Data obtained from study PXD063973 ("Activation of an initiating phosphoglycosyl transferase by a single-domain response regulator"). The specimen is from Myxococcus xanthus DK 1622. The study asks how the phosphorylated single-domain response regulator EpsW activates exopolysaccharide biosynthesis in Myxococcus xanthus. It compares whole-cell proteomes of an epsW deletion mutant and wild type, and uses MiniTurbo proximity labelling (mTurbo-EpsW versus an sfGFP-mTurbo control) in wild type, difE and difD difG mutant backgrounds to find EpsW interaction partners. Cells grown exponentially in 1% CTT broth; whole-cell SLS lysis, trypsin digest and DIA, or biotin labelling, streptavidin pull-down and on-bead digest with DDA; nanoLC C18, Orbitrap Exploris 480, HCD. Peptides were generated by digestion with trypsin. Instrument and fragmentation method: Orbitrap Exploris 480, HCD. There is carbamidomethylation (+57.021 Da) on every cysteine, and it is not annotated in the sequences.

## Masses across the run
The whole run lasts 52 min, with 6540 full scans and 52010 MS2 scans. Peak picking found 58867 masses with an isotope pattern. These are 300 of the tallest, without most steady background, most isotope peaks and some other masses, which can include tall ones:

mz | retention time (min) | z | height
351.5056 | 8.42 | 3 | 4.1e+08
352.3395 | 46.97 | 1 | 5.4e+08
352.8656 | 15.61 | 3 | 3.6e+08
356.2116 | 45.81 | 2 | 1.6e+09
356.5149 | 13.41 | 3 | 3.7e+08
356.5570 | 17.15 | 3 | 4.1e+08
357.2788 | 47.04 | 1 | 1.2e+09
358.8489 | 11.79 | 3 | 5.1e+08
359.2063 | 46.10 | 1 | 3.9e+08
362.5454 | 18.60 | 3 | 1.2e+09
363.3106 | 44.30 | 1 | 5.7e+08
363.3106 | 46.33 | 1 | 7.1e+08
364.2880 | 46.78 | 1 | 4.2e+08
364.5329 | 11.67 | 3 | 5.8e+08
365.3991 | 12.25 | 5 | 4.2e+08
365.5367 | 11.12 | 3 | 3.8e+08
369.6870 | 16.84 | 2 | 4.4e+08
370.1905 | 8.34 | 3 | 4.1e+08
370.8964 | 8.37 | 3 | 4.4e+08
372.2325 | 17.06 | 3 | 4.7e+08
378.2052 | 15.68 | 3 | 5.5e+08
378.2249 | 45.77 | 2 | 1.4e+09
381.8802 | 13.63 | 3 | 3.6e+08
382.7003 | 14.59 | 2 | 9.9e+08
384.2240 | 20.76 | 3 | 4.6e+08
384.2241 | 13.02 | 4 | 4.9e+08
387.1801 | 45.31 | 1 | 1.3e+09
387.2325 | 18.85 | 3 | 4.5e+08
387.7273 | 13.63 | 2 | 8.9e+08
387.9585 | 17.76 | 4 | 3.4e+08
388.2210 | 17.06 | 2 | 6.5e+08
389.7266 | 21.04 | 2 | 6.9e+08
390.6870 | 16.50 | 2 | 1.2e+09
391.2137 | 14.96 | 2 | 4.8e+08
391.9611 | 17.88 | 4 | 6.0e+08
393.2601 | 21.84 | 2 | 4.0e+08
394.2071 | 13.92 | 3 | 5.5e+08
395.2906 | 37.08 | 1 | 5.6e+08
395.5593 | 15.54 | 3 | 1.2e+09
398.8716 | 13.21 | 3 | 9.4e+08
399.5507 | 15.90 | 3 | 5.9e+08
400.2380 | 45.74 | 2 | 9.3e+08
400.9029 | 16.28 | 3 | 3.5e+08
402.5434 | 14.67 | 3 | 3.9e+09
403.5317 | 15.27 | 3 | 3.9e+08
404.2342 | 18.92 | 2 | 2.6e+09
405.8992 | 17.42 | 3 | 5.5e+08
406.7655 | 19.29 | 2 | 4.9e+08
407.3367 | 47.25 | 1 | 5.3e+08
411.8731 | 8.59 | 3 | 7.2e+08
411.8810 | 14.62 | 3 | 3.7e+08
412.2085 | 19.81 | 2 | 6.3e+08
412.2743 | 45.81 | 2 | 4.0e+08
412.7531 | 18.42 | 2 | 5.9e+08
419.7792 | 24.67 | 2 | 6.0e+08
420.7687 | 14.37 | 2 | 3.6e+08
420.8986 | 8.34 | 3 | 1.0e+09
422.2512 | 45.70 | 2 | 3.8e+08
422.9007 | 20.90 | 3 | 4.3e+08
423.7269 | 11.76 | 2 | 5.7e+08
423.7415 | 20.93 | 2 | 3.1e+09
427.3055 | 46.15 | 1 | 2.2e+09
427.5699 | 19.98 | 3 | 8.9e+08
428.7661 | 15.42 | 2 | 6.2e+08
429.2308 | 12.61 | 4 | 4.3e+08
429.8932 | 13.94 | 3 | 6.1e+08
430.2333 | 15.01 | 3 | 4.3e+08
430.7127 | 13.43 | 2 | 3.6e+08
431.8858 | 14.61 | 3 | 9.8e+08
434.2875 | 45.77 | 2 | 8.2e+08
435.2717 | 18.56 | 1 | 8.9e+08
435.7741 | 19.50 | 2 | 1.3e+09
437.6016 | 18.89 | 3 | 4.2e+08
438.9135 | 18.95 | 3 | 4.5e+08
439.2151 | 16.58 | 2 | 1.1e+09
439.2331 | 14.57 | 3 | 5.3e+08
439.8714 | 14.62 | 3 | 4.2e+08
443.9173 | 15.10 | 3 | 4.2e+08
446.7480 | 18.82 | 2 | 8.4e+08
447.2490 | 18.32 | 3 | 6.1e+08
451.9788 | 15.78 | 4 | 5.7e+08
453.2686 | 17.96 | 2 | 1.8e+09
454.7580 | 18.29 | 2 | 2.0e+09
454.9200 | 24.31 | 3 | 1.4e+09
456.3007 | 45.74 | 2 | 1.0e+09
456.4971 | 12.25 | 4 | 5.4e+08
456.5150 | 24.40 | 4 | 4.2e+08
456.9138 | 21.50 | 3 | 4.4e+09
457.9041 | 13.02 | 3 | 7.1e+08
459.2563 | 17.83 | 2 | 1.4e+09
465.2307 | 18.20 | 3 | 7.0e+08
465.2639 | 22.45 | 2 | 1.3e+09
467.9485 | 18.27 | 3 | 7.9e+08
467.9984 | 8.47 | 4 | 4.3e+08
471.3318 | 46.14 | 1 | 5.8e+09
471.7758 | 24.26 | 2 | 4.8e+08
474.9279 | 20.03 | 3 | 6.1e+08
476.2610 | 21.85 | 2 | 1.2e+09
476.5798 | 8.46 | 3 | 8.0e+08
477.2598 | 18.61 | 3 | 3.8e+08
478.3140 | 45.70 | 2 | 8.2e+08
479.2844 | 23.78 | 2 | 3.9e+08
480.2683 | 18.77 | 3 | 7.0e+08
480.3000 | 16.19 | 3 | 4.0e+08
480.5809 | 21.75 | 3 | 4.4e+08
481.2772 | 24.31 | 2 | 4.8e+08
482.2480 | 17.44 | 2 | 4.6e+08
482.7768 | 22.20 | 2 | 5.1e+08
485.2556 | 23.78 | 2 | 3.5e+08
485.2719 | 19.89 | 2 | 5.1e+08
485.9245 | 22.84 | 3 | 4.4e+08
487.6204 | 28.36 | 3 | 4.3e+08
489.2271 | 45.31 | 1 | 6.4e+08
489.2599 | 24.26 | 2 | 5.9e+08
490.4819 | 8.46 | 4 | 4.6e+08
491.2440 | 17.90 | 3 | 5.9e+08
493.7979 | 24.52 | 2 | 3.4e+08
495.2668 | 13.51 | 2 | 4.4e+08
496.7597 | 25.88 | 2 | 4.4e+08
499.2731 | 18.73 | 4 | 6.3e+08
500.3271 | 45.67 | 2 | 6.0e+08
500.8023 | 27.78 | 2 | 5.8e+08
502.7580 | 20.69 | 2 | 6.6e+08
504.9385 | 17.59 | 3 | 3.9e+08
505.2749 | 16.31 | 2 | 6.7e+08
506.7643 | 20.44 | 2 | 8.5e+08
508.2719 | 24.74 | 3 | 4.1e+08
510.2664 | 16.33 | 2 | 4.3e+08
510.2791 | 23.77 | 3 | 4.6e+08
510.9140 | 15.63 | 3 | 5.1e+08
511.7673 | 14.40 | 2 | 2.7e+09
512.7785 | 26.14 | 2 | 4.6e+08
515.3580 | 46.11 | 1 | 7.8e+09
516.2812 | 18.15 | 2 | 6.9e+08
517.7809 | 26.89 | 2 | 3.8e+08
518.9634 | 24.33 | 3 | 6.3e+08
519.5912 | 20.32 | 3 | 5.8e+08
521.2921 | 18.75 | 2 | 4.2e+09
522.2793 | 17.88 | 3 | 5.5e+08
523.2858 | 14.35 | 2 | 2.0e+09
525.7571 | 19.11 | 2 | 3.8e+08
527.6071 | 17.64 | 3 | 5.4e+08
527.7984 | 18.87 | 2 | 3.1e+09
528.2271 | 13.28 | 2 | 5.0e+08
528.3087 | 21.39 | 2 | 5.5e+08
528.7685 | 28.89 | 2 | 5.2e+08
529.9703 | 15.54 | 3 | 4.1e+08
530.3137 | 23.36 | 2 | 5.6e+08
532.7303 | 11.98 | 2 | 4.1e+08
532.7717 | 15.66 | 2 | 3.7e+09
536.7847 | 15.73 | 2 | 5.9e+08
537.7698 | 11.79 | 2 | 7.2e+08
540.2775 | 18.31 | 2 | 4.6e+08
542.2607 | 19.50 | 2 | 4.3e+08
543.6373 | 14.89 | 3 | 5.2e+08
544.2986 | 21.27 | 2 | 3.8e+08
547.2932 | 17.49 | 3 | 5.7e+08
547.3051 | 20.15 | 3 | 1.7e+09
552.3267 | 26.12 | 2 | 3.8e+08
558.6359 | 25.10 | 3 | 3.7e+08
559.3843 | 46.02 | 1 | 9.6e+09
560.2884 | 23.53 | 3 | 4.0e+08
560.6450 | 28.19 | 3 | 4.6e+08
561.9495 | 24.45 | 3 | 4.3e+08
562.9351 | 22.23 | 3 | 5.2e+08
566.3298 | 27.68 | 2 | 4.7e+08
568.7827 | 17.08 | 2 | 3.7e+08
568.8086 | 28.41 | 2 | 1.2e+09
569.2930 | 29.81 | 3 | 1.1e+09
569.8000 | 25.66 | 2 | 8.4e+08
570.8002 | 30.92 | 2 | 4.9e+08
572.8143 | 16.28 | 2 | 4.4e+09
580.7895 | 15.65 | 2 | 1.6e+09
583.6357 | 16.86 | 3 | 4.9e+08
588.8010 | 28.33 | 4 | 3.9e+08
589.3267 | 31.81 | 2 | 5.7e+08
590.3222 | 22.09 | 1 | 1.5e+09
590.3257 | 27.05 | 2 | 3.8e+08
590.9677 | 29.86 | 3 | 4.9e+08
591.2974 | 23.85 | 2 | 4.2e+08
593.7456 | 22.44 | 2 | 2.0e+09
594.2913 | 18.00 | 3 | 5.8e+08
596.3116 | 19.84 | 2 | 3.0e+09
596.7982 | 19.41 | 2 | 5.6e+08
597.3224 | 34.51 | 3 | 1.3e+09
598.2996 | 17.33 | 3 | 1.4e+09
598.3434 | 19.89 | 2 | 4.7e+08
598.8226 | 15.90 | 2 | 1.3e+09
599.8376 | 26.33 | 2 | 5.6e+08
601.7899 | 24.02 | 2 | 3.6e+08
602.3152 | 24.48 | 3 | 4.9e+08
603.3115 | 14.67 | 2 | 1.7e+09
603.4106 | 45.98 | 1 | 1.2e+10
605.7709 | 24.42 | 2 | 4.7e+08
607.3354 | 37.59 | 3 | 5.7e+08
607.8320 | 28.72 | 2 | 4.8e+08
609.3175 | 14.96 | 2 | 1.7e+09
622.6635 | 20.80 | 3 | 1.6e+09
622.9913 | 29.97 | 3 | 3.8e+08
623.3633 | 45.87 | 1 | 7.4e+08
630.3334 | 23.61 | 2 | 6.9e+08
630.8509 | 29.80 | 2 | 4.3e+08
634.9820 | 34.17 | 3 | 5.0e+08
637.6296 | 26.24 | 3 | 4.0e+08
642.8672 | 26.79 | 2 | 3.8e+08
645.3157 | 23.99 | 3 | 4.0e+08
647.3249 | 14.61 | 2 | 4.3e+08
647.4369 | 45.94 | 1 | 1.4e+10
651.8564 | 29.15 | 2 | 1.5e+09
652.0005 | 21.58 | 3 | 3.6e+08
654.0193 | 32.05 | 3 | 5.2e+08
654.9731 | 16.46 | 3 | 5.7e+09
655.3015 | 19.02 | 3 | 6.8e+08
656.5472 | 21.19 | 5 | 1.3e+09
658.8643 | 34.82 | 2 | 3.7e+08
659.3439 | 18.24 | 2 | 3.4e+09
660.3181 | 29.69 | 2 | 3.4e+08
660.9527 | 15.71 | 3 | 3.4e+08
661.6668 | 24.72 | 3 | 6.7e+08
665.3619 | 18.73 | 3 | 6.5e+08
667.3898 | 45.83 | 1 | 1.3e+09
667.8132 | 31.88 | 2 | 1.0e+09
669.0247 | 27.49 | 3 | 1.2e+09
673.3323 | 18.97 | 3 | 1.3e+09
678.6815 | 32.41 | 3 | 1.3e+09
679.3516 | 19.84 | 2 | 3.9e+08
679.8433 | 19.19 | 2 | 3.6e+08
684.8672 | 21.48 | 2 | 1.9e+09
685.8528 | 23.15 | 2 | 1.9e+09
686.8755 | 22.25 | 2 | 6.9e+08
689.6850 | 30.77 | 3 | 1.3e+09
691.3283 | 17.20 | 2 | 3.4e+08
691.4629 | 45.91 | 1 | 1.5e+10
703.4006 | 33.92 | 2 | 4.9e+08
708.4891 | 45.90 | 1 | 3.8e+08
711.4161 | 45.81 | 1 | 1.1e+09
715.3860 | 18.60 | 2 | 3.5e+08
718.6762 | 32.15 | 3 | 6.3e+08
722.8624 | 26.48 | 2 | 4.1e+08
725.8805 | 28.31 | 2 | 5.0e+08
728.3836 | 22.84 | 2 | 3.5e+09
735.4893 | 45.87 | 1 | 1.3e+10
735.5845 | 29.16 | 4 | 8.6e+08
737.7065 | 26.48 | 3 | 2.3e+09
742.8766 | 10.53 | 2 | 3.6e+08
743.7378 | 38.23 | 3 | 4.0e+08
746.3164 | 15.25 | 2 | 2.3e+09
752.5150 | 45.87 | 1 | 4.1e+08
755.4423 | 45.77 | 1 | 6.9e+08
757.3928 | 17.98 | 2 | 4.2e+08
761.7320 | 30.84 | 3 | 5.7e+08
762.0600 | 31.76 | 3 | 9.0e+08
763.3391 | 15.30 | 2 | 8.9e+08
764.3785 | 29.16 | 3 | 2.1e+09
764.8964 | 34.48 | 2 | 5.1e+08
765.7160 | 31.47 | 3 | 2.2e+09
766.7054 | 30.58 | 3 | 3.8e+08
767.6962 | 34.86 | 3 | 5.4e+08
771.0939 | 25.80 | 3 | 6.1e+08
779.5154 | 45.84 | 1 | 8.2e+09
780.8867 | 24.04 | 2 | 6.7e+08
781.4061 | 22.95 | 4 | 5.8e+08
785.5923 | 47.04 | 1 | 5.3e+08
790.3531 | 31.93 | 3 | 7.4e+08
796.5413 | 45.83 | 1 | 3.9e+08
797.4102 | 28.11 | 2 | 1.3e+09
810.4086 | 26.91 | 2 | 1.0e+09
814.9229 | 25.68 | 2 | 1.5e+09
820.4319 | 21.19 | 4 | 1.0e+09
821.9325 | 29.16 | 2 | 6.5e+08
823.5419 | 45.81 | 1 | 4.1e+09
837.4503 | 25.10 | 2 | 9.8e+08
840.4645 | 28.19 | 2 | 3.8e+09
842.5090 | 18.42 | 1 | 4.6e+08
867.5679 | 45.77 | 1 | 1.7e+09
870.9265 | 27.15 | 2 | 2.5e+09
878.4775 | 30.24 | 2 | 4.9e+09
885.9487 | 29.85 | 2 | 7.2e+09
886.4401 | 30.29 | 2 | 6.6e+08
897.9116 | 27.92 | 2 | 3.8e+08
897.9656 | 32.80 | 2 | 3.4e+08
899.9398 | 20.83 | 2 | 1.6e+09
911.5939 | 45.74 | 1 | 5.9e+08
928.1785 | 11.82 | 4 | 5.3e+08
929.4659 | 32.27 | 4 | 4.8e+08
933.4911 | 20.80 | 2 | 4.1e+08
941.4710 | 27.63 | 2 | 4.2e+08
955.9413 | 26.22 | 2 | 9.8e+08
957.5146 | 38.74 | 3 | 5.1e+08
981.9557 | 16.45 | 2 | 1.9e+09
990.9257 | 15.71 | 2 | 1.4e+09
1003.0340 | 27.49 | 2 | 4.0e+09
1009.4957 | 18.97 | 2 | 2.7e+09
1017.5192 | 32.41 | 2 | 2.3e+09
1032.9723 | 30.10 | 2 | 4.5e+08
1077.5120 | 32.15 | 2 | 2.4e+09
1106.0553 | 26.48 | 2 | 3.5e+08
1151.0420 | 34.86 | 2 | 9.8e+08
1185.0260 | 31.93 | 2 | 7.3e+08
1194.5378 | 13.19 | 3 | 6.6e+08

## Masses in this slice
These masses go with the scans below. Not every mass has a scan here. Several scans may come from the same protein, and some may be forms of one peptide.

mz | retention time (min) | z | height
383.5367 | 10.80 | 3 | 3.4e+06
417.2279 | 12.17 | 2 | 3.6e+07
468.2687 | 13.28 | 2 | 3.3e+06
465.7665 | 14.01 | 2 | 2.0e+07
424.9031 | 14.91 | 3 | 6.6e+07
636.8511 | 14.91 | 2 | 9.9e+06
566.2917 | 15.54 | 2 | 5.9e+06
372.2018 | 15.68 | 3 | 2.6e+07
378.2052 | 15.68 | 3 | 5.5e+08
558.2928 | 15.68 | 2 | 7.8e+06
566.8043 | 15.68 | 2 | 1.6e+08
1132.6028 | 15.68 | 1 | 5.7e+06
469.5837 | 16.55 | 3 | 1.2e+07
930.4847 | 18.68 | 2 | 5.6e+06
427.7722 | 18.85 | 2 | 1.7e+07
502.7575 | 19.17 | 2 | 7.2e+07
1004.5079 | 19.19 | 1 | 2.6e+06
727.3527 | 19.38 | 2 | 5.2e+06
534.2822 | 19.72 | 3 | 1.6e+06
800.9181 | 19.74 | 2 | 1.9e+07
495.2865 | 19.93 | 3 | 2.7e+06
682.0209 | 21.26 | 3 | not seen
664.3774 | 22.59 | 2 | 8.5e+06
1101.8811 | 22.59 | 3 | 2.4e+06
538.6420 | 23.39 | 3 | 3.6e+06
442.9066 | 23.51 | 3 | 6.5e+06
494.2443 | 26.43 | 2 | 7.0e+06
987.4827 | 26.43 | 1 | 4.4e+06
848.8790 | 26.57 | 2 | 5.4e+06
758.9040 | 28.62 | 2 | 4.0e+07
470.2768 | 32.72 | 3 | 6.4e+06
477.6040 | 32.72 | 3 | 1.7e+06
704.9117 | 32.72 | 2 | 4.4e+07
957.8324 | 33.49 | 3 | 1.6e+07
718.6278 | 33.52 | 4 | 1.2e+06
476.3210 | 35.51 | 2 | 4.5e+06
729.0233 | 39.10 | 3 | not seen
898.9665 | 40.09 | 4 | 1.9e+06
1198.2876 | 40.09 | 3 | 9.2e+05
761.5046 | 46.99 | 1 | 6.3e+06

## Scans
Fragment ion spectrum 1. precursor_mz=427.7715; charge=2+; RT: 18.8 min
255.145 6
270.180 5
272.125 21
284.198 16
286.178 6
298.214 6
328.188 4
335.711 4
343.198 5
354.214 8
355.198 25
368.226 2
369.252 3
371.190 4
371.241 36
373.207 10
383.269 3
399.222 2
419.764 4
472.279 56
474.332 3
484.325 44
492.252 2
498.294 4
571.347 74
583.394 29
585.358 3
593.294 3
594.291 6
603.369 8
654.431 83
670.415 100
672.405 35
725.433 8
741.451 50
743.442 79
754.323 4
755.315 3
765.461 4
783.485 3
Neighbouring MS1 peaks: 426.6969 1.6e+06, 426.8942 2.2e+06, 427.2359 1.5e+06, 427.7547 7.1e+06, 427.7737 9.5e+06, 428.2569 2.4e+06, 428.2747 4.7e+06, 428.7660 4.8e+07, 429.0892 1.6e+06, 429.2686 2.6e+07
Candidates: {"LAVVVEPK": "99%"}
Fragment annotation:
373.207  y3
472.279  y4
571.347  y5
286.178  y5^2
670.415  y6
335.711  y6^2
741.451  y7
284.198  b3
383.269  b4
355.198  y3-H2O
270.180  internal AVV
298.214  internal VVV
328.188  internal VVE
369.252  internal AVVV
Probable second peptide in the scan: AEAVLPVR (2+), giving b3 272.125, b4 371.190, y3 371.241, y4 484.325, y5 583.394, y6 654.431

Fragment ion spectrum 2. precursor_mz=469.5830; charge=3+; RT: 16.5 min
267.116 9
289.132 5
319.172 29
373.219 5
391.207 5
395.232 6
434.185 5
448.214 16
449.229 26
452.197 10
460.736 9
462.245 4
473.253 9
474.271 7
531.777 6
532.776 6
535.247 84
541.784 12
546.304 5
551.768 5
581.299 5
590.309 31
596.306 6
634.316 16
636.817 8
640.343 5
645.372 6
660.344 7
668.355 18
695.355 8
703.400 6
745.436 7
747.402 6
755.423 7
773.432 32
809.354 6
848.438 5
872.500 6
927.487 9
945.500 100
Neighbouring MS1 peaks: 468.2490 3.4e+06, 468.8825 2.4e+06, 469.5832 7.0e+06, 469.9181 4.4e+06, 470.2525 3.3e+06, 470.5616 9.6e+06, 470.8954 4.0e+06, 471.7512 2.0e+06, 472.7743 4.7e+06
Candidates: {"AGVPHPTLVSESGR": "99%"}
Fragment annotation:
319.172  y3
448.214  y4
535.247  y5
634.316  y6
747.402  y7
945.500  y9
473.253  y9^2
541.784  y10^2
590.309  y11^2
668.355  y13^2
462.245  b5
660.344  b7
773.432  b8
872.500  b9
927.487  y9-H2O
532.776  y10-H2O^2
581.299  y11-H2O^2
755.423  b8-H2O
745.436  a8
391.207  internal GVPH
546.304  internal PHPTL
645.372  internal PHPTLV

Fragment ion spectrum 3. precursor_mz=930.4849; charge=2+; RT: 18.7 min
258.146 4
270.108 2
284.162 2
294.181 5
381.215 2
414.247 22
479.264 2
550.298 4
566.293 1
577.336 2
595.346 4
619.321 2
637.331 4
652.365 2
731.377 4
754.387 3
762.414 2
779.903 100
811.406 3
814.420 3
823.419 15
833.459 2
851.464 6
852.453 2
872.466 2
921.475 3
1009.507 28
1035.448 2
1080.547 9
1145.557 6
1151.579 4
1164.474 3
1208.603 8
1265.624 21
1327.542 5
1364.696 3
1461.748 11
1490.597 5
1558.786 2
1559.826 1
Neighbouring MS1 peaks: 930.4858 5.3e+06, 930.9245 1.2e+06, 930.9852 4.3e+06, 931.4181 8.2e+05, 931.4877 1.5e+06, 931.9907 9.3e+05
Candidates: {"LTSPPVGGAAPTGPQDPAAR": "99%"}
Fragment annotation:
414.247  y4
754.387  y7
811.406  y8
1009.507  y10
1080.547  y11
1151.579  y12
1208.603  y13
1265.624  y14
1364.696  y15
1461.748  y16
731.377  y16^2
1558.786  y17
779.903  y17^2
823.419  y18^2
595.346  b6
652.365  b7
851.464  b10
814.420  y18-H2O^2
284.162  b3-H2O
381.215  b4-H2O
577.336  b6-H2O
762.414  b9-H2O
833.459  b10-H2O
921.475  precursor-H2O^2
294.181  internal PPV
479.264  internal PPVGGA

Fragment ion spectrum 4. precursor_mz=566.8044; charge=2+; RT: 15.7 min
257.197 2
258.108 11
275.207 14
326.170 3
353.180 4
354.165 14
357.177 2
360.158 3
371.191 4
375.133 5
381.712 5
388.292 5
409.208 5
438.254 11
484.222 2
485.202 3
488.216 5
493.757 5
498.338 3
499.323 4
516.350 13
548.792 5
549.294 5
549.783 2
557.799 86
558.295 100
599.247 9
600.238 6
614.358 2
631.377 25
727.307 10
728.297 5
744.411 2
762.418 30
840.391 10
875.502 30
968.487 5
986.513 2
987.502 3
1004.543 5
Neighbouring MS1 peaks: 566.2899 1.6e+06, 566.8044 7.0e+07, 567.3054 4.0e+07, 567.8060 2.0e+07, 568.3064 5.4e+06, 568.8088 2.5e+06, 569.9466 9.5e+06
Candidates: {"QELMDQLKK": "99%"}
Fragment annotation:
275.207  y2
388.292  y3
516.350  y4
631.377  y5
762.418  y6
381.712  y6^2
875.502  y7
438.254  y7^2
1004.543  y8
258.108  b2
371.191  b3
493.757  b8^2
257.197  y2-H2O
498.338  y4-H2O
499.323  y4-NH3
744.411  y6-H2O
353.180  b3-H2O
354.165  b3-NH3
484.222  b4-H2O
485.202  b4-NH3
599.247  b5-H2O
600.238  b5-NH3
727.307  b6-H2O
728.297  b6-NH3
840.391  b7-H2O
968.487  b8-H2O
557.799  precursor-H2O^2
558.295  precursor-NH3^2
357.177  internal DQL
360.158  internal LMD
375.133  internal MDQ
488.216  internal LMDQ

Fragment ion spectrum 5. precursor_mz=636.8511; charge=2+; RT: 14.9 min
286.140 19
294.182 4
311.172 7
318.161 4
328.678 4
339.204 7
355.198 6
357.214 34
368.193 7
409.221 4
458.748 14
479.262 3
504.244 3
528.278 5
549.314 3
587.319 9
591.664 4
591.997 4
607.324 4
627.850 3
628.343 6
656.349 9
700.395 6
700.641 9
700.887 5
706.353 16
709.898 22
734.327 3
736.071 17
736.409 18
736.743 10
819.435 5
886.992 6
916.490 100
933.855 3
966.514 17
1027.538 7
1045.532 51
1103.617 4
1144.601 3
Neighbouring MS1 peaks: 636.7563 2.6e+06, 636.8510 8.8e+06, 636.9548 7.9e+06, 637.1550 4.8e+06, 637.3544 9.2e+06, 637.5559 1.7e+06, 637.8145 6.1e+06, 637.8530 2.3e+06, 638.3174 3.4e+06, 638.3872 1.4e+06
Candidates: {"VKEPIAPEYAR": "99%"}
Fragment annotation:
409.221  y3
318.161  y5^2
706.353  y6
819.435  y7
916.490  y8
458.748  y8^2
1045.532  y9
587.319  y10^2
357.214  b3
1027.538  b9
339.204  b3-H2O
627.850  precursor-H2O^2
628.343  precursor-NH3^2
355.198  internal KEP

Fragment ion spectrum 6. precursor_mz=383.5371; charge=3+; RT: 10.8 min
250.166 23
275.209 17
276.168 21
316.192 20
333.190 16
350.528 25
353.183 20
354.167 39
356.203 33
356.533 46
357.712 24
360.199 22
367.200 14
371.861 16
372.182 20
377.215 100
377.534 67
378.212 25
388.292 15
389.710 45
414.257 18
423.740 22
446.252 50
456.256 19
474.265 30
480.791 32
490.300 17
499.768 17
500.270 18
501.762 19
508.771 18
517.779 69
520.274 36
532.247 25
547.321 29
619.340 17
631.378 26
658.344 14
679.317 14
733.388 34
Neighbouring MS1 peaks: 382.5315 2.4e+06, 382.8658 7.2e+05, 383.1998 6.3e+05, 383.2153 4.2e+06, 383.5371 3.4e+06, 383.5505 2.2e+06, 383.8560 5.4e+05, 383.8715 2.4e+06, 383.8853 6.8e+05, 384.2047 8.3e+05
Relative to scan 4, this peptide measures about 16.00 Da heavier. Shared peaks include that scan's y2, y3 and y5. Moved by the same mass, divided by the ion's charge: scan 4's y6^2 to 389.710, y7^2 to 446.252.
Candidates: {"QELM[Oxidation]DQLKK": "99%"}
Fragment annotation:
275.209  y2
388.292  y3
631.378  y5
316.192  y5^2
389.710  y6^2
446.252  y7^2
250.166  y4-NH3^2
357.712  y6-CH4SO^2
353.183  b3-H2O
354.167  b3-NH3
377.534  precursor-H2O^3

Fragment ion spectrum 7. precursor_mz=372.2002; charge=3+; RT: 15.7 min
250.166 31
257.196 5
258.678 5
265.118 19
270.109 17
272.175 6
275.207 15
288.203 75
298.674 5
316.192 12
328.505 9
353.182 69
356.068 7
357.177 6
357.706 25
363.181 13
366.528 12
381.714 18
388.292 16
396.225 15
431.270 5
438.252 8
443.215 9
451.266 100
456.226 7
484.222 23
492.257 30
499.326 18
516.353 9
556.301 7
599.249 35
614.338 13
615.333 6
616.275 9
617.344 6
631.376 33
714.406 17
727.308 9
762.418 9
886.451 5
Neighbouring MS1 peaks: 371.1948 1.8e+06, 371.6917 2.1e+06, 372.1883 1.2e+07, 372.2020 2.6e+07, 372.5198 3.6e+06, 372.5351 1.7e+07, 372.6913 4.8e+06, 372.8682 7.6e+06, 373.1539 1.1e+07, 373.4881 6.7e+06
Against scan 4, the neutral mass is about 18.02 Da lighter. Recurring here: scan 4's y2, y3, y4, y5, y6, y6^2 and y7^2. Shifted by that mass: that scan's b3 to 353.182.
Candidates: {"QE[Dehydrated]LMDQLKK": "85%"}
Fragment annotation:
275.207  y2
388.292  y3
516.353  y4
258.678  y4^2
631.376  y5
316.192  y5^2
762.418  y6
381.714  y6^2
438.252  y7^2
353.182  b3
484.222  b4
599.249  b5
727.308  b6
257.196  y2-H2O
499.326  y4-NH3
250.166  y4-NH3^2
456.226  a4
366.528  precursor-NH3^3
357.177  internal DQL

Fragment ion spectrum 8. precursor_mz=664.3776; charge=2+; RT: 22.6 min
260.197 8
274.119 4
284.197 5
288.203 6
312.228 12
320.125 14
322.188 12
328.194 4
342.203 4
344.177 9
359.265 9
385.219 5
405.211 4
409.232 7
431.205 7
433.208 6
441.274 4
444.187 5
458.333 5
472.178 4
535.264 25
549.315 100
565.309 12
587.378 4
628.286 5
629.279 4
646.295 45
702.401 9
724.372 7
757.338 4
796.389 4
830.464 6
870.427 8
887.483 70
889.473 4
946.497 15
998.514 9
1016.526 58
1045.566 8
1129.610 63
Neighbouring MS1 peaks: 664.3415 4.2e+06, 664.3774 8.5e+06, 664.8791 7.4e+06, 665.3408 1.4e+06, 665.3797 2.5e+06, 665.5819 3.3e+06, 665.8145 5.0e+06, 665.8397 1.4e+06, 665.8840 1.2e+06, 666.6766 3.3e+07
Candidates: {"VVIEGQDEVVLK": "99%"}
Fragment annotation:
260.197  y2
359.265  y3
458.333  y4
587.378  y5
702.401  y6
830.464  y7
887.483  y8
1016.526  y9
1129.610  y10
565.309  y10^2
312.228  b3
441.274  b4
870.427  b8
998.514  y9-H2O
342.203  internal VIE
Probable second peptide in the scan: VAIVGSEQASVLR (2+), giving b3 284.197, y2 288.203, y8 889.473, y9 946.497, y10 1045.566

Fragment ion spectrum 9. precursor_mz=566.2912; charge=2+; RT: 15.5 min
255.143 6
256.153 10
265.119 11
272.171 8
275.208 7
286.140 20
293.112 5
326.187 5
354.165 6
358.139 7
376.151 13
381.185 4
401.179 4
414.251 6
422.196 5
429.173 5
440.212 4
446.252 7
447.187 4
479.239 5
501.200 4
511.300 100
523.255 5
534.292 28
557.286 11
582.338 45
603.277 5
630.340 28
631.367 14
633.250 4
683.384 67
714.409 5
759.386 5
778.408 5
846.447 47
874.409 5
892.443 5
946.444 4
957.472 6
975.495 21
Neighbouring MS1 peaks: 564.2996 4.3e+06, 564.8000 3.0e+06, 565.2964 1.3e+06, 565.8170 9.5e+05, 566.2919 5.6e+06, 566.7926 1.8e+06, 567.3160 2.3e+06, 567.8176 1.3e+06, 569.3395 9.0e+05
Candidates: {"[Gln->pyro-Glu]-QELM[Oxidation]DQLKK": "90%"}
Fragment annotation:
275.208  y2
778.408  y6
446.252  y7^2
354.165  b3
501.200  b4
714.409  y6-CH4SO
414.251  y7-CH4SO^2
534.292  precursor-CH4SO^2
557.286  precursor-H2O^2

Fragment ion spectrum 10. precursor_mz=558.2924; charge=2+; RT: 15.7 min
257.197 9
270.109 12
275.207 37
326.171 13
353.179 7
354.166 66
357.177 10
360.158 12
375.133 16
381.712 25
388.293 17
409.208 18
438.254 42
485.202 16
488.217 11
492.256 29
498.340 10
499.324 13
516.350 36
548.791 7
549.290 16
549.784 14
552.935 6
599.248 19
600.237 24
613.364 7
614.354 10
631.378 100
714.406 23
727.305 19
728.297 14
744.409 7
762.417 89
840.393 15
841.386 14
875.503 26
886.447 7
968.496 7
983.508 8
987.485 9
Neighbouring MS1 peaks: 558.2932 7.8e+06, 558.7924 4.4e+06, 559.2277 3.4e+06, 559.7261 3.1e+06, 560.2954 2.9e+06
Against scan 9, this peptide measures about 16.00 Da lighter. The peaks in common include scan 9's b3 and y2. Moved by the same mass, divided by the ion's charge: that scan's b4 to 485.202, y6 to 762.417, y7^2 to 438.254.
Candidates: {"[Gln->pyro-Glu]-QELMDQLKK": "99%"}
Fragment annotation:
275.207  y2
388.293  y3
516.350  y4
631.378  y5
762.417  y6
381.712  y6^2
875.503  y7
438.254  y7^2
354.166  b3
485.202  b4
600.237  b5
728.297  b6
257.197  y2-H2O
498.340  y4-H2O
499.324  y4-NH3
613.364  y5-H2O
614.354  y5-NH3
744.409  y6-H2O
326.171  a3
549.290  precursor-H2O^2
549.784  precursor-NH3^2
357.177  internal DQL
360.158  internal LMD
375.133  internal MDQ
488.217  internal LMDQ

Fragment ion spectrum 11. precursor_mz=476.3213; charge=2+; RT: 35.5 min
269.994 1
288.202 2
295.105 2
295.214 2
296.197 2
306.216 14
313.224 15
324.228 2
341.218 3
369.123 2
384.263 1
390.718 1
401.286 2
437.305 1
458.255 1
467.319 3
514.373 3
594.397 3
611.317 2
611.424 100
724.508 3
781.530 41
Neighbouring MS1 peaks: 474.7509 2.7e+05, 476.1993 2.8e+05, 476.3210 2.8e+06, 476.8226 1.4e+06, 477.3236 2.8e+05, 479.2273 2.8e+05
Candidates: {"GIGLPLLIR": "99%"}
Fragment annotation:
288.202  y2
401.286  y3
514.373  y4
611.424  y5
306.216  y5^2
724.508  y6
781.530  y7
341.218  b4
384.263  y3-NH3
594.397  y5-NH3
313.224  a4
467.319  precursor-H2O^2
324.228  internal LPL

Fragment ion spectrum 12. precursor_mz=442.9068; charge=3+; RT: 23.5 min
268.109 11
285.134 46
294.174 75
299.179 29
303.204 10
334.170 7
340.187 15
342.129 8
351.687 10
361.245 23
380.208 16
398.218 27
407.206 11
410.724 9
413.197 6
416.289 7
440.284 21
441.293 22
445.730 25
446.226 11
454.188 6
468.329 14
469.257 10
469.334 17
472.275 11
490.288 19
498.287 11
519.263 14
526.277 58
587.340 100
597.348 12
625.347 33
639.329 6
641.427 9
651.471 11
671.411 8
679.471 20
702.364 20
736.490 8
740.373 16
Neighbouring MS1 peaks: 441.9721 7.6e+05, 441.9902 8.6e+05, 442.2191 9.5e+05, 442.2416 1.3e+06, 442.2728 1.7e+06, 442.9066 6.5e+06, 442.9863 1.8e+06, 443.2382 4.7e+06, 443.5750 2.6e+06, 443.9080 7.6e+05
Candidates: {"FHLAGVDPELTK": "99%"}
Fragment annotation:
361.245  y3
490.288  y4
587.340  y5
294.174  y5^2
702.364  y6
351.687  y6^2
285.134  b2
398.218  b3
469.257  b4
526.277  b5
625.347  b6
740.373  b7
472.275  y4-H2O
380.208  b3-H2O
597.348  a6
340.187  internal PEL
342.129  internal DPE

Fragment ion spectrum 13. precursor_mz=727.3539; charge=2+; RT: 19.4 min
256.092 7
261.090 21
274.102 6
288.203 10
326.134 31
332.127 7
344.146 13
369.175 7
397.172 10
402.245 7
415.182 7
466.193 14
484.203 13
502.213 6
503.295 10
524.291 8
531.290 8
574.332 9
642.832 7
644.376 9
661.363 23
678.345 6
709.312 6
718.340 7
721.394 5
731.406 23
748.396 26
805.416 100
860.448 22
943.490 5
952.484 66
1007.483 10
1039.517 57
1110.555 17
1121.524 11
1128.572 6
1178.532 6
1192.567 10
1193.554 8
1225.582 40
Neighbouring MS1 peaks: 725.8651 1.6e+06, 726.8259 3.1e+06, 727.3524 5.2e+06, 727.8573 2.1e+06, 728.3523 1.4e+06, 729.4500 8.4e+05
Candidates: {"EVDASFGSSASQLR": "90%"}
Fragment annotation:
288.203  y2
503.295  y4
574.332  y5
661.363  y6
748.396  y7
805.416  y8
952.484  y9
1039.517  y10
1110.555  y11
1225.582  y12
344.146  b3
415.182  b4
502.213  b5
326.134  b3-H2O
397.172  b4-H2O
484.203  b5-H2O
718.340  precursor-H2O^2
256.092  internal DAS-H2O
274.102  internal DAS
Probable second peptide in the scan: MEANM[Oxidation]ESLENLR (2+), giving b2 261.090, b3 332.127, y3 402.245, y4 531.290, y5 644.376, y6 731.406, y7 860.448, y8 1007.483, y9 1121.524, y10 1192.567

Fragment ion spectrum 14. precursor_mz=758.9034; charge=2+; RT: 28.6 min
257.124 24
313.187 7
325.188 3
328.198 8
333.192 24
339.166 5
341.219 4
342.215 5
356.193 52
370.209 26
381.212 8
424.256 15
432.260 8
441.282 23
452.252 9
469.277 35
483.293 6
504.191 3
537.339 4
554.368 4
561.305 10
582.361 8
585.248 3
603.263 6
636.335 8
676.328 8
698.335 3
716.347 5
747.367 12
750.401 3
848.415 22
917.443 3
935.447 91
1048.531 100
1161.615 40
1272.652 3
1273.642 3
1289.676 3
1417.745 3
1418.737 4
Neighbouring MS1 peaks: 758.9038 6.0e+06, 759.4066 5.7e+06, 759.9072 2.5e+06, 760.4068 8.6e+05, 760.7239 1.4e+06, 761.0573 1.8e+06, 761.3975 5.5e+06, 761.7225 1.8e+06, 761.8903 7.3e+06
Candidates: {"VGAQIISTADEVWK": "99%"}
Fragment annotation:
333.192  y2
432.260  y3
561.305  y4
676.328  y5
747.367  y6
848.415  y7
935.447  y8
1048.531  y9
1161.615  y10
1289.676  y11
1417.745  y13
356.193  b4
469.277  b5
582.361  b6
917.443  y8-H2O
1272.652  y11-NH3
636.335  y11-H2O^2
339.166  b4-NH3
452.252  b5-NH3
328.198  a4
441.282  a5
554.368  a6
257.124  internal GAQ
313.187  internal AQI
370.209  internal GAQI
1418.737  y13 M+1

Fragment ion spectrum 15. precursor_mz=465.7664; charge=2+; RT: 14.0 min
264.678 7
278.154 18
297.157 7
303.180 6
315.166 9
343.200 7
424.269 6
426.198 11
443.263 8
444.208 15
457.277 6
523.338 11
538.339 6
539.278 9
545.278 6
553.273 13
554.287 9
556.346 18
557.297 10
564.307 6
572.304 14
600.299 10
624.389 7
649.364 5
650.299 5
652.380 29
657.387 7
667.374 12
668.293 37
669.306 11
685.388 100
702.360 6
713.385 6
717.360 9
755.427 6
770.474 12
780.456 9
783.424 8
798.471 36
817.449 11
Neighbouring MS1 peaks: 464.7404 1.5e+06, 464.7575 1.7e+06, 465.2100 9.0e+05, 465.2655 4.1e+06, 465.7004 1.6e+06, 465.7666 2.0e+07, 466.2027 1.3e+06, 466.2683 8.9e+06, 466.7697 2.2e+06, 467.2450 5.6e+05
Candidates: {"IKGGTVEIN": "98%"}
Fragment annotation:
817.449  y8
457.277  b5
556.346  b6
685.388  b7
343.200  b7^2
798.471  b8
557.297  y5-H2O
538.339  b6-H2O
667.374  b7-H2O
780.456  b8-H2O
770.474  a8
315.166  internal GGTV

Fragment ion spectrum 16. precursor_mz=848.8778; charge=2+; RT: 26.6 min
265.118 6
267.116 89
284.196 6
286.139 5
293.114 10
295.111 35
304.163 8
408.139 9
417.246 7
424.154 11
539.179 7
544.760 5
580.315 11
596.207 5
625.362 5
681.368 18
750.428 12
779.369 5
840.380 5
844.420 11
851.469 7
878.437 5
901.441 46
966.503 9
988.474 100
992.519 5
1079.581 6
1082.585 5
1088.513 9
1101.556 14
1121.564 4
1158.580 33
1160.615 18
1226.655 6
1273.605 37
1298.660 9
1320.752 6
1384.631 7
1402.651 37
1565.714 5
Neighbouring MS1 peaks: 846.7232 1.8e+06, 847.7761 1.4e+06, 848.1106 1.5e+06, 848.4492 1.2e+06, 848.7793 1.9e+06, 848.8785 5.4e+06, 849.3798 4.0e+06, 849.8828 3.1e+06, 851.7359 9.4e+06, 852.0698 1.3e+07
Candidates: {"MYEDGLSGYTYLER": "99%"}
Fragment annotation:
304.163  y2
417.246  y3
580.315  y4
844.420  y6
901.441  y7
988.474  y8
1101.556  y9
1158.580  y10
1273.605  y11
1402.651  y12
1565.714  y13
295.111  b2
424.154  b3
539.179  b4
596.207  b5
1384.631  y12-H2O
267.116  a2
265.118  internal YT
286.139  internal DGL
293.114  internal YE
408.139  internal YED
Probable second peptide in the scan: ILGVVTRPEGQVAFIDTPGIHQAK (3+), giving b3 284.196, y7 750.428, y8 851.469, y9 966.503, y10 1079.581, y11 1226.655

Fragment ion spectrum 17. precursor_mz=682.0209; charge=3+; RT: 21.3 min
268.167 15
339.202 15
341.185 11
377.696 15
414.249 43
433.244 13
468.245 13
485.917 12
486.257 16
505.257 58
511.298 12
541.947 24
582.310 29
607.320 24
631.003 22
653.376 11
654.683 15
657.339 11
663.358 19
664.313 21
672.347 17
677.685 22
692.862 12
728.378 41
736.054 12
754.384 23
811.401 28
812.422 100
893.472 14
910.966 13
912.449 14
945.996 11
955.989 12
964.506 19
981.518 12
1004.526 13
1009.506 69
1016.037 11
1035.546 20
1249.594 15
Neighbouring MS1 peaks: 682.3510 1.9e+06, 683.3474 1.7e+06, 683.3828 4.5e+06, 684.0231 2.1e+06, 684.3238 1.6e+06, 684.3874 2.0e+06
Against scan 3, the neutral mass is about 184.09 Da heavier. The peaks in common include scan 3's y4, y7, y8 and y10. Moved by the same mass: scan 3's b10 to 1035.546 (b12 here).
Candidates: {"PSLTSPPVGGAAPTGPQDPAAR": "90%"}
Fragment annotation:
414.249  y4
657.339  y6
754.384  y7
377.696  y7^2
811.401  y8
912.449  y9
1009.506  y10
505.257  y10^2
486.257  b5
893.472  b10
964.506  b11
1035.546  b12
468.245  b5-H2O
341.185  internal AAPT

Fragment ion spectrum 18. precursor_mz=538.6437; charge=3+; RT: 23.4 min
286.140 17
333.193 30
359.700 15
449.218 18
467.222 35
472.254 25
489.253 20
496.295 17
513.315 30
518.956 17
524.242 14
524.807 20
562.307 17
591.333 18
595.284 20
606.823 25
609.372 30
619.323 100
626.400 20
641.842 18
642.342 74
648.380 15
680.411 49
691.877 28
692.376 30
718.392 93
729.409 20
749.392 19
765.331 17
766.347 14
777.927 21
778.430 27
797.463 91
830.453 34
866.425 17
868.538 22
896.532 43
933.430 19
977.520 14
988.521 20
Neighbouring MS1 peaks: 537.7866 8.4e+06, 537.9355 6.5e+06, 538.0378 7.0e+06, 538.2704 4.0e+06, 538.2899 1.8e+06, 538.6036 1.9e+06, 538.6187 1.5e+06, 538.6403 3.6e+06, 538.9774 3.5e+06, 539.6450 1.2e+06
Candidates: {"GRVTVIGGGVVGLCAAK": "90%"}
Fragment annotation:
449.218  y4
562.307  y5
619.323  y6
718.392  y7
359.700  y7^2
988.521  y11
513.315  b5
626.400  b6
797.463  b9
896.532  b10
609.372  b6-NH3
868.538  a10

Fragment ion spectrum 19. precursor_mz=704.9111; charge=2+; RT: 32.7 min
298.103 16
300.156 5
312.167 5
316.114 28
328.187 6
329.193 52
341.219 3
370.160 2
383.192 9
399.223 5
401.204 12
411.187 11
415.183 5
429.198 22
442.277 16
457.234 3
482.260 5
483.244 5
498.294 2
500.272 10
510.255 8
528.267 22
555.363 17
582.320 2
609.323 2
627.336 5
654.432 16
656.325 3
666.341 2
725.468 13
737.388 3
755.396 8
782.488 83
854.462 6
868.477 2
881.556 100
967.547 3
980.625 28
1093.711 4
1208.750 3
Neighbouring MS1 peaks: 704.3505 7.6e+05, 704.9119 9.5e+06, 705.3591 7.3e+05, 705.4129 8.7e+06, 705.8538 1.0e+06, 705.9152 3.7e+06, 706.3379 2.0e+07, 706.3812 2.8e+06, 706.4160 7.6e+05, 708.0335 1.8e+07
Candidates: {"EADLVVGAVLIPGR": "99%"}
Fragment annotation:
329.193  y3
442.277  y4
555.363  y5
654.432  y6
725.468  y7
782.488  y8
881.556  y9
980.625  y10
1093.711  y11
316.114  b3
429.198  b4
528.267  b5
627.336  b6
755.396  b8
854.462  b9
967.547  b10
312.167  y3-NH3
298.103  b3-H2O
411.187  b4-H2O
510.255  b5-H2O
609.323  b6-H2O
666.341  b7-H2O
737.388  b8-H2O
401.204  a4
500.272  a5
300.156  internal ADL
328.187  internal DLV
341.219  internal GAVL
399.223  internal ADLV

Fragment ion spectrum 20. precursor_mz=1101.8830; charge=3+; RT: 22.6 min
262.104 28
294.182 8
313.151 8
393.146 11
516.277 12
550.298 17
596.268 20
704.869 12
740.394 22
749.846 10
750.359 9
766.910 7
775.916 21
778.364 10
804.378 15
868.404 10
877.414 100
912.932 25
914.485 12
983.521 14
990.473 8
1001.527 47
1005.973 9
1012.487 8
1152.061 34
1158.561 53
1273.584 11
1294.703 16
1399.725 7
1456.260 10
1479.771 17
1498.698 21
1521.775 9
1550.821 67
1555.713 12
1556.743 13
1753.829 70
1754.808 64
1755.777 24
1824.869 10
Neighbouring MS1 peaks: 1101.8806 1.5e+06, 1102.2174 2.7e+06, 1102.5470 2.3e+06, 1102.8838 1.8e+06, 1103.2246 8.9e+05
Candidates: {"ASTAGKPSLTSPPVGGAAPTGPQDPAARQELMDQ": "90%"}
Fragment annotation:
262.104  y2
393.146  y3
990.473  y8
1158.561  y10
1273.584  y11
1498.698  y13
749.846  y13^2
1555.713  y14
778.364  y14^2
1753.829  y16
877.414  y16^2
1824.869  y17
912.932  y17^2
1152.061  y23^2
516.277  b6
914.485  b10
1001.527  b11
1294.703  b14
704.869  b16^2
1479.771  b17
740.394  b17^2
1550.821  b18
775.916  b18^2
1399.725  b30^2
1456.260  b31^2
1521.775  b32^2
868.404  y16-H2O^2
313.151  b4-H2O
983.521  b11-H2O
766.910  b18-H2O^2
294.182  internal PPV
596.268  internal PTGPQD

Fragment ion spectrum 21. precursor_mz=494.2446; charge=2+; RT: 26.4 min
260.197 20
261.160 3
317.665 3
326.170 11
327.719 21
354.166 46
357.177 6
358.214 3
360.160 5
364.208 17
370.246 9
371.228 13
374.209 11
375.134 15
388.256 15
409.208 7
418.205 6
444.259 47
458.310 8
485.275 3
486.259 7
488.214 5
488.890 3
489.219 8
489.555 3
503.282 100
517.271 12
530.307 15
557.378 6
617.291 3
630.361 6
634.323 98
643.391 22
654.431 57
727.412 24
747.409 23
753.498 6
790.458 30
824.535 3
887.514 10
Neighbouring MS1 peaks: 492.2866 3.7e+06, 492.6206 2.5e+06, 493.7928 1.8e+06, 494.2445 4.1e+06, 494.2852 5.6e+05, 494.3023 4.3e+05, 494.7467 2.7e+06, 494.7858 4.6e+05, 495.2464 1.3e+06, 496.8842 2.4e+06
Relative to scan 10, the neutral mass is about 128.10 Da lighter. Recurring here: scan 10's b3. Shifted by that mass, divided by the ion's charge: scan 10's y3 to 260.197 (y2 here), y4 to 388.256 (y3 here), y5 to 503.282 (y4 here), y6 to 634.323 (y5 here), y6^2 to 317.665 (y5^2 here).
Candidates: {"[Gln->pyro-Glu]-QELMDQLK": "99%"}
Fragment annotation:
260.197  y2
388.256  y3
503.282  y4
634.323  y5
317.665  y5^2
747.409  y6
374.209  y6^2
354.166  b3
370.246  y3-H2O
371.228  y3-NH3
485.275  y4-H2O
486.259  y4-NH3
617.291  y5-NH3
326.170  a3
357.177  internal DQL
360.160  internal LMD
375.134  internal MDQ
488.214  internal LMDQ

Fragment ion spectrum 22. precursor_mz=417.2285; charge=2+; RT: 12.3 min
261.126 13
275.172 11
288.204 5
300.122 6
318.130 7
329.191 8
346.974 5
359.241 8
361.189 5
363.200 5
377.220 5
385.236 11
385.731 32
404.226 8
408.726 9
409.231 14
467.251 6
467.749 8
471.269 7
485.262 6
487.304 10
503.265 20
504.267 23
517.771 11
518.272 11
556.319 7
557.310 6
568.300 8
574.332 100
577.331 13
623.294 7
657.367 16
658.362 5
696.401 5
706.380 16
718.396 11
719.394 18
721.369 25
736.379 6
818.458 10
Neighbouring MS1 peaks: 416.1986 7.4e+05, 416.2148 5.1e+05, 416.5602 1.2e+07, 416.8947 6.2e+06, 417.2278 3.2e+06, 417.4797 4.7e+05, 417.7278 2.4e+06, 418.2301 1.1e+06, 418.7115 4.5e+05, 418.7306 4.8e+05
Candidates: {"M[Oxidation]AIQVGAK": "15%", "PYDVAIR": "10%"}
More than one sequence is compatible with the scan.
Fragment annotation for the first candidate:
275.172  y3
485.262  y5-NH3
408.726  precursor-NH3^2

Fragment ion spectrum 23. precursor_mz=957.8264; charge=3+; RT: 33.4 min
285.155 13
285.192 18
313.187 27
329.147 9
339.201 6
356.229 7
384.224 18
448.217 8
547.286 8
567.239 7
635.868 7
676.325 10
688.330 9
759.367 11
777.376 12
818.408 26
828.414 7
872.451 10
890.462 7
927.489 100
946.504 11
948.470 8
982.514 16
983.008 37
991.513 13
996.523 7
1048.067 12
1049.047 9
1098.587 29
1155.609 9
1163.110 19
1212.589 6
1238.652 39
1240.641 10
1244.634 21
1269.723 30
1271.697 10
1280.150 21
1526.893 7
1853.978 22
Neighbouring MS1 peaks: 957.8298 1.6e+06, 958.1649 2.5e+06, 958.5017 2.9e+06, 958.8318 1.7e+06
Candidates: {"AAAVAYETLQPDDGSLPLLKPMSEVAGK": "90%"}
Fragment annotation:
818.408  y8
946.504  y9
1269.723  y12
1853.978  y18
927.489  y18^2
991.513  y19^2
1048.067  y20^2
1098.587  y21^2
1163.110  y22^2
1244.634  y23^2
1280.150  y24^2
313.187  b4
384.224  b5
547.286  b6
676.325  b7
777.376  b8
890.462  b9
356.229  y4-H2O
982.514  y19-H2O^2
983.008  y19-NH3^2
759.367  b8-H2O
872.451  b9-H2O
1212.589  b12-H2O
285.192  a4
339.201  internal LQP

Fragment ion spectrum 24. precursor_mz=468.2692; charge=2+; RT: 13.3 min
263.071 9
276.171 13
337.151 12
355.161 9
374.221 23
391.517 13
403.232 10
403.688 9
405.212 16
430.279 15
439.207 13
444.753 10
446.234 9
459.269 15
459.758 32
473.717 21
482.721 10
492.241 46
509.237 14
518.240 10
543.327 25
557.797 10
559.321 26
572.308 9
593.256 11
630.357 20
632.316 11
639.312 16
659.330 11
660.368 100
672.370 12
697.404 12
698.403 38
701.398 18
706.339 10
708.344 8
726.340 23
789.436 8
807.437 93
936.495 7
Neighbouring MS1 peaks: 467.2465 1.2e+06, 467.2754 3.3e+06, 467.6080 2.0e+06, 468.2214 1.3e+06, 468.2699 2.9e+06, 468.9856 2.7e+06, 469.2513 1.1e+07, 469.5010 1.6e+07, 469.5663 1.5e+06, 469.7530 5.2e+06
Candidates: {"KFTEAALR": "98%"}
Fragment annotation:
430.279  y4
559.321  y5
660.368  y6
807.437  y7
276.171  b2
459.269  precursor-H2O^2
459.758  precursor-NH3^2
Probable second peptide in the scan: SKQTLHDKPISFSTER (4+), giving y3 405.212, y4 492.241, y5 639.312, y6 726.340

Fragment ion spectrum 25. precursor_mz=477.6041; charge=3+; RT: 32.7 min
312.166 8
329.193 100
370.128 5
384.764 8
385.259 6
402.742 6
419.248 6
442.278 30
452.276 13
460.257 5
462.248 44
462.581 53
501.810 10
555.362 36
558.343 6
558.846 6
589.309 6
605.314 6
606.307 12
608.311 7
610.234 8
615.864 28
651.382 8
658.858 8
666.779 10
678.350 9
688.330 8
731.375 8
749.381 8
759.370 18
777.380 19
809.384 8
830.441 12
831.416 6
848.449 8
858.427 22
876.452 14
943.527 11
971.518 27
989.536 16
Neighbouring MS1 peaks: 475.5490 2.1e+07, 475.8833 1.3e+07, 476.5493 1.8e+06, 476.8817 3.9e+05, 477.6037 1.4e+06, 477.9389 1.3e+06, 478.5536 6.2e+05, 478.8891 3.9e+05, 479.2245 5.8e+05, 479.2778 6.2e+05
Candidates: no confident match

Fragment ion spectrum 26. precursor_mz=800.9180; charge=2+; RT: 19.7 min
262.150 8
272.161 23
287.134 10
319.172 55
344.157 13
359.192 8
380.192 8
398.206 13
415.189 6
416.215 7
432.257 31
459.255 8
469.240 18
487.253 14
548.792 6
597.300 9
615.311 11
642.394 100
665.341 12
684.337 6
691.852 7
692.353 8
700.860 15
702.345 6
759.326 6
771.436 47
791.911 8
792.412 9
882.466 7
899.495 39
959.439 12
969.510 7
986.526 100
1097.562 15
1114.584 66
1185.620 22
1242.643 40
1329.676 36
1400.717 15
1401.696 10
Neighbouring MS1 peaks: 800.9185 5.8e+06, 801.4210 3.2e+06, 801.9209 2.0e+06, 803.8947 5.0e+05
Candidates: {"SLASGAQSQEPILGSR": "99%"}
Fragment annotation:
262.150  y2
319.172  y3
432.257  y4
642.394  y6
771.436  y7
899.495  y8
986.526  y9
1114.584  y10
1185.620  y11
1242.643  y12
1329.676  y13
665.341  y13^2
1400.717  y14
700.860  y14^2
272.161  b3
359.192  b4
416.215  b5
487.253  b6
615.311  b7
702.345  b8
959.439  b10
882.466  y8-NH3
1097.562  y10-NH3
548.792  y10-H2O^2
691.852  y14-H2O^2
692.353  y14-NH3^2
398.206  b5-H2O
469.240  b6-H2O
597.300  b7-H2O
684.337  b8-H2O
459.255  a6
791.911  precursor-H2O^2
792.412  precursor-NH3^2
287.134  internal AQS
344.157  internal QSQ

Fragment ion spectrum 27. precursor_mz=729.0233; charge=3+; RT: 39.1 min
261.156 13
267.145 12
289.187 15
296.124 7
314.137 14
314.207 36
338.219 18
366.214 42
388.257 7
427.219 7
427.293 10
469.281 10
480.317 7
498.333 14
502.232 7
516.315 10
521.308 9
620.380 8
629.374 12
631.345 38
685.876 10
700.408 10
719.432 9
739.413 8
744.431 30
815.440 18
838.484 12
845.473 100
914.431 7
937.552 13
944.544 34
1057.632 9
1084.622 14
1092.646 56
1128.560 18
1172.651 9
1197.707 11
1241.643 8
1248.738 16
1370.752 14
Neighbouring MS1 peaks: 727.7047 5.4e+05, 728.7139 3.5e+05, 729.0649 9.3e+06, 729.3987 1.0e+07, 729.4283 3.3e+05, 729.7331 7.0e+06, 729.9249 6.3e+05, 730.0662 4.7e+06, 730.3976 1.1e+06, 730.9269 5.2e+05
Candidates: not identified
Some peaks fit a peptide that may have been co-isolated: TLVLAMADPTDLVTLDQVAAK (3+), giving y3 289.187, b3 314.207, y4 388.257, b4 427.293, y5 516.315, b6 629.374, y6 631.345, b7 700.408, y8 845.473, y9 944.544, y10 1057.632, b11 1128.560, y11 1172.651, b12 1241.643, y13 1370.752

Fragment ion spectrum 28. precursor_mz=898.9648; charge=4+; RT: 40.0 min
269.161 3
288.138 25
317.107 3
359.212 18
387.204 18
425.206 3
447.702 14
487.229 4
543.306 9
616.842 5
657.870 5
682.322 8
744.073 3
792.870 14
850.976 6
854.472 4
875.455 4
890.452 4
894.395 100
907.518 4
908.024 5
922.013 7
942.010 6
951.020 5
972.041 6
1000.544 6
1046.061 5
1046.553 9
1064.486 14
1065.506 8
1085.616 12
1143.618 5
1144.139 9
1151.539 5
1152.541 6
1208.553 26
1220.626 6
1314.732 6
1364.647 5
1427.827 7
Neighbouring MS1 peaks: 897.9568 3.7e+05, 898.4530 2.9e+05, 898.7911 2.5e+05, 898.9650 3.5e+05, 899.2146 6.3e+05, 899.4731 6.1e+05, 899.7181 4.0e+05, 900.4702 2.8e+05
Candidates: {"VGMVPAGAAALIAAGHTVLIETNAGVGSGIPDSEYQR": "90%"}
Fragment annotation:
682.322  y5
894.395  y7
447.702  y7^2
1151.539  y10
1208.553  y11
1364.647  y13
288.138  b3
387.204  b4
850.976  b19^2
907.518  b20^2
972.041  b21^2
1143.618  b25^2
359.212  a4
908.024  b20^2 M+1
1152.541  y10 M+1

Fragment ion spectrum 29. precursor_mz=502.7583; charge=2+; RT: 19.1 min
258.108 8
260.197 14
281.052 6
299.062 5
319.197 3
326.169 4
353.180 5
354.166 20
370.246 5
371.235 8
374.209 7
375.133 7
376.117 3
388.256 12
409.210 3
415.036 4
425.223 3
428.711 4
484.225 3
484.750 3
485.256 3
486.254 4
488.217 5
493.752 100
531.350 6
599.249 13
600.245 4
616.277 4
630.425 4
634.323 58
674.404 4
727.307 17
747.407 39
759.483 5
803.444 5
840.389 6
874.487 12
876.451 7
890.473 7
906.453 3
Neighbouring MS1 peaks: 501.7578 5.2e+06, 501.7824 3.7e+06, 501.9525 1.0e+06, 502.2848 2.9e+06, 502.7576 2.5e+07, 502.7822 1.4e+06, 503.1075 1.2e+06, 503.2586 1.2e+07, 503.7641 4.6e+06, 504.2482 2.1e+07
Against scan 21, this peptide measures about 17.03 Da heavier. The peaks in common include that scan's y2, y3, y5, y6 and y6^2.
Candidates: {"QELMDQLK": "99%"}
Fragment annotation:
260.197  y2
388.256  y3
634.323  y5
747.407  y6
374.209  y6^2
876.451  y7
258.108  b2
370.246  y3-H2O
486.254  y4-NH3
353.180  b3-H2O
354.166  b3-NH3
484.225  b4-H2O
599.249  b5-H2O
727.307  b6-H2O
840.389  b7-H2O
493.752  precursor-H2O^2
375.133  internal MDQ
488.217  internal LMDQ
Probable second peptide in the scan: MDEVVLATK (2+), giving y3 319.197, b3 376.117, y5 531.350, y8 874.487

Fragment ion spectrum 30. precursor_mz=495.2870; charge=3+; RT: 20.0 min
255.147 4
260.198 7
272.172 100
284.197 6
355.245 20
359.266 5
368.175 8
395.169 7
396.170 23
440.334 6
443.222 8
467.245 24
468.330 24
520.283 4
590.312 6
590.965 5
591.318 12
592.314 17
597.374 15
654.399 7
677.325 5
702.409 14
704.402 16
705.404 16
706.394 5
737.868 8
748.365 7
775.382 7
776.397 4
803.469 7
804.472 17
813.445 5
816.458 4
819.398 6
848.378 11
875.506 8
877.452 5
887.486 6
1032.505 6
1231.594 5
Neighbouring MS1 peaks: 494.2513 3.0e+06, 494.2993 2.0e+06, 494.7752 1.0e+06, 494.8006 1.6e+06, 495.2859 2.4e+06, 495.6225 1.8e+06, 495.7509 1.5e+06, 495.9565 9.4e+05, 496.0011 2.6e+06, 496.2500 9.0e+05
Against scan 8, the neutral mass is about 156.10 Da heavier. Shared peaks include that scan's y2, y3, y6 and y8. Moved by the same mass: scan 8's b3 to 468.330 (b4 here), b4 to 597.374 (b5 here).
Candidates: {"RVVIEGQDEVVLK": "99%"}
Fragment annotation:
260.198  y2
359.266  y3
702.409  y6
887.486  y8
355.245  b3
468.330  b4
597.374  b5
654.399  b6
813.445  y7-NH3
440.334  a4

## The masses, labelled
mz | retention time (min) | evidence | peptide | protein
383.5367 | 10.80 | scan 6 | QELM[Oxidation]DQLKK | Uncharacterized protein (Q1CVS6)
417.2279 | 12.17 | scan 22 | M[Oxidation]AIQVGAK (only a guess) | ald, if the peptide is right
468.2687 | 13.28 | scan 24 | KFTEAALR | speA
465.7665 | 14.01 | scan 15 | IKGGTVEIN | DUF6484 domain-containing protein (Q1DFK9)
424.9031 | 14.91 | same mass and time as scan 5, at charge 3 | VKEPIAPEYAR | ald
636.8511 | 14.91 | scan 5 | VKEPIAPEYAR | ald
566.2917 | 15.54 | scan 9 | [Gln->pyro-Glu]-QELM[Oxidation]DQLKK | Uncharacterized protein (Q1CVS6)
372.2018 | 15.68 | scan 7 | QE[Dehydrated]LMDQLKK | Uncharacterized protein (Q1CVS6)
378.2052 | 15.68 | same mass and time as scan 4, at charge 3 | QELMDQLKK | Uncharacterized protein (Q1CVS6)
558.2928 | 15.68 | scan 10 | [Gln->pyro-Glu]-QELMDQLKK | Uncharacterized protein (Q1CVS6)
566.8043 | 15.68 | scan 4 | QELMDQLKK | Uncharacterized protein (Q1CVS6)
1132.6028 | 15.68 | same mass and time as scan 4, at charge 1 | QELMDQLKK | Uncharacterized protein (Q1CVS6)
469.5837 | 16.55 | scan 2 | AGVPHPTLVSESGR | speA
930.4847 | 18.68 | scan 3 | LTSPPVGGAAPTGPQDPAAR | Uncharacterized protein (Q1CVS6)
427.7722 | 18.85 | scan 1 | LAVVVEPK | DUF6484 domain-containing protein (Q1DFK9)
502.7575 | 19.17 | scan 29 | QELMDQLK | Uncharacterized protein (Q1CVS6)
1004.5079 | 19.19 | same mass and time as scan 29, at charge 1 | QELMDQLK | Uncharacterized protein (Q1CVS6)
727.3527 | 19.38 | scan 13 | EVDASFGSSASQLR | speA
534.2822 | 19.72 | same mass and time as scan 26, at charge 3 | SLASGAQSQEPILGSR | DUF6484 domain-containing protein (Q1DFK9)
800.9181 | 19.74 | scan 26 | SLASGAQSQEPILGSR | DUF6484 domain-containing protein (Q1DFK9)
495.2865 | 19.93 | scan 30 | RVVIEGQDEVVLK | DUF6484 domain-containing protein (Q1DFK9)
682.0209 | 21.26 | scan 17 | PSLTSPPVGGAAPTGPQDPAAR | Uncharacterized protein (Q1CVS6)
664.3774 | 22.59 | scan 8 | VVIEGQDEVVLK | DUF6484 domain-containing protein (Q1DFK9)
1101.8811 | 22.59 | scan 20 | ASTAGKPSLTSPPVGGAAPTGPQDPAARQELMDQ | Uncharacterized protein (Q1CVS6)
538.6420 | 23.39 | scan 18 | GRVTVIGGGVVGLCAAK | ald
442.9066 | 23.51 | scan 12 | FHLAGVDPELTK | ald
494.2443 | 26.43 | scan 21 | [Gln->pyro-Glu]-QELMDQLK | Uncharacterized protein (Q1CVS6)
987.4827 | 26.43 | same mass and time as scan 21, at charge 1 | [Gln->pyro-Glu]-QELMDQLK | Uncharacterized protein (Q1CVS6)
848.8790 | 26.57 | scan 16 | MYEDGLSGYTYLER | speA
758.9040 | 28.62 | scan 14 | VGAQIISTADEVWK | ald
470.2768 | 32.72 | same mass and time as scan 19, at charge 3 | EADLVVGAVLIPGR | ald
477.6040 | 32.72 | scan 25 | unlabelled | -
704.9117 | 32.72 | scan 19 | EADLVVGAVLIPGR | ald
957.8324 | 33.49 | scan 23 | AAAVAYETLQPDDGSLPLLKPMSEVAGK | ald
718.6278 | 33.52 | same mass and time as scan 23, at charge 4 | AAAVAYETLQPDDGSLPLLKPMSEVAGK | ald
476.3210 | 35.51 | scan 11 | GIGLPLLIR | speA
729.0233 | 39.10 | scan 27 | unlabelled | -
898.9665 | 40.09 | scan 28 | VGMVPAGAAALIAAGHTVLIETNAGVGSGIPDSEYQR | ald
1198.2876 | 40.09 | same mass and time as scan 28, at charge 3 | VGMVPAGAAALIAAGHTVLIETNAGVGSGIPDSEYQR | ald
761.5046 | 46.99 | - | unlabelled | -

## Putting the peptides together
- Scans 1, 8, 15, 26 and 30: 5 peptides of DUF6484 domain-containing protein (MXAN_0284, Q1DFK9). These scans cover residues 9-24, 53-60, 123-135 and 166-174 of its 174 residues.
- Scans 2, 11, 13, 16 and 24: 5 peptides of Biosynthetic arginine decarboxylase (speA, Q1D8R4). These scans cover residues 82-90, 351-364, 622-629 and 644-671 of its 696 residues.
- Scans 3, 4, 6, 7, 9, 10, 17, 20, 21 and 29: 5 peptides of Uncharacterized protein (MXAN_7390, Q1CVS6). These scans cover residues 132-168 of its 176 residues.
- Scans 5, 12, 14, 18, 19, 23 and 28: 7 peptides of Alanine dehydrogenase (ald, Q1D4V2). These scans cover residues 16-66, 74-84, 95-106, 113-140, 170-186 and 232-245 of its 374 residues. Scan 22 may belong here too.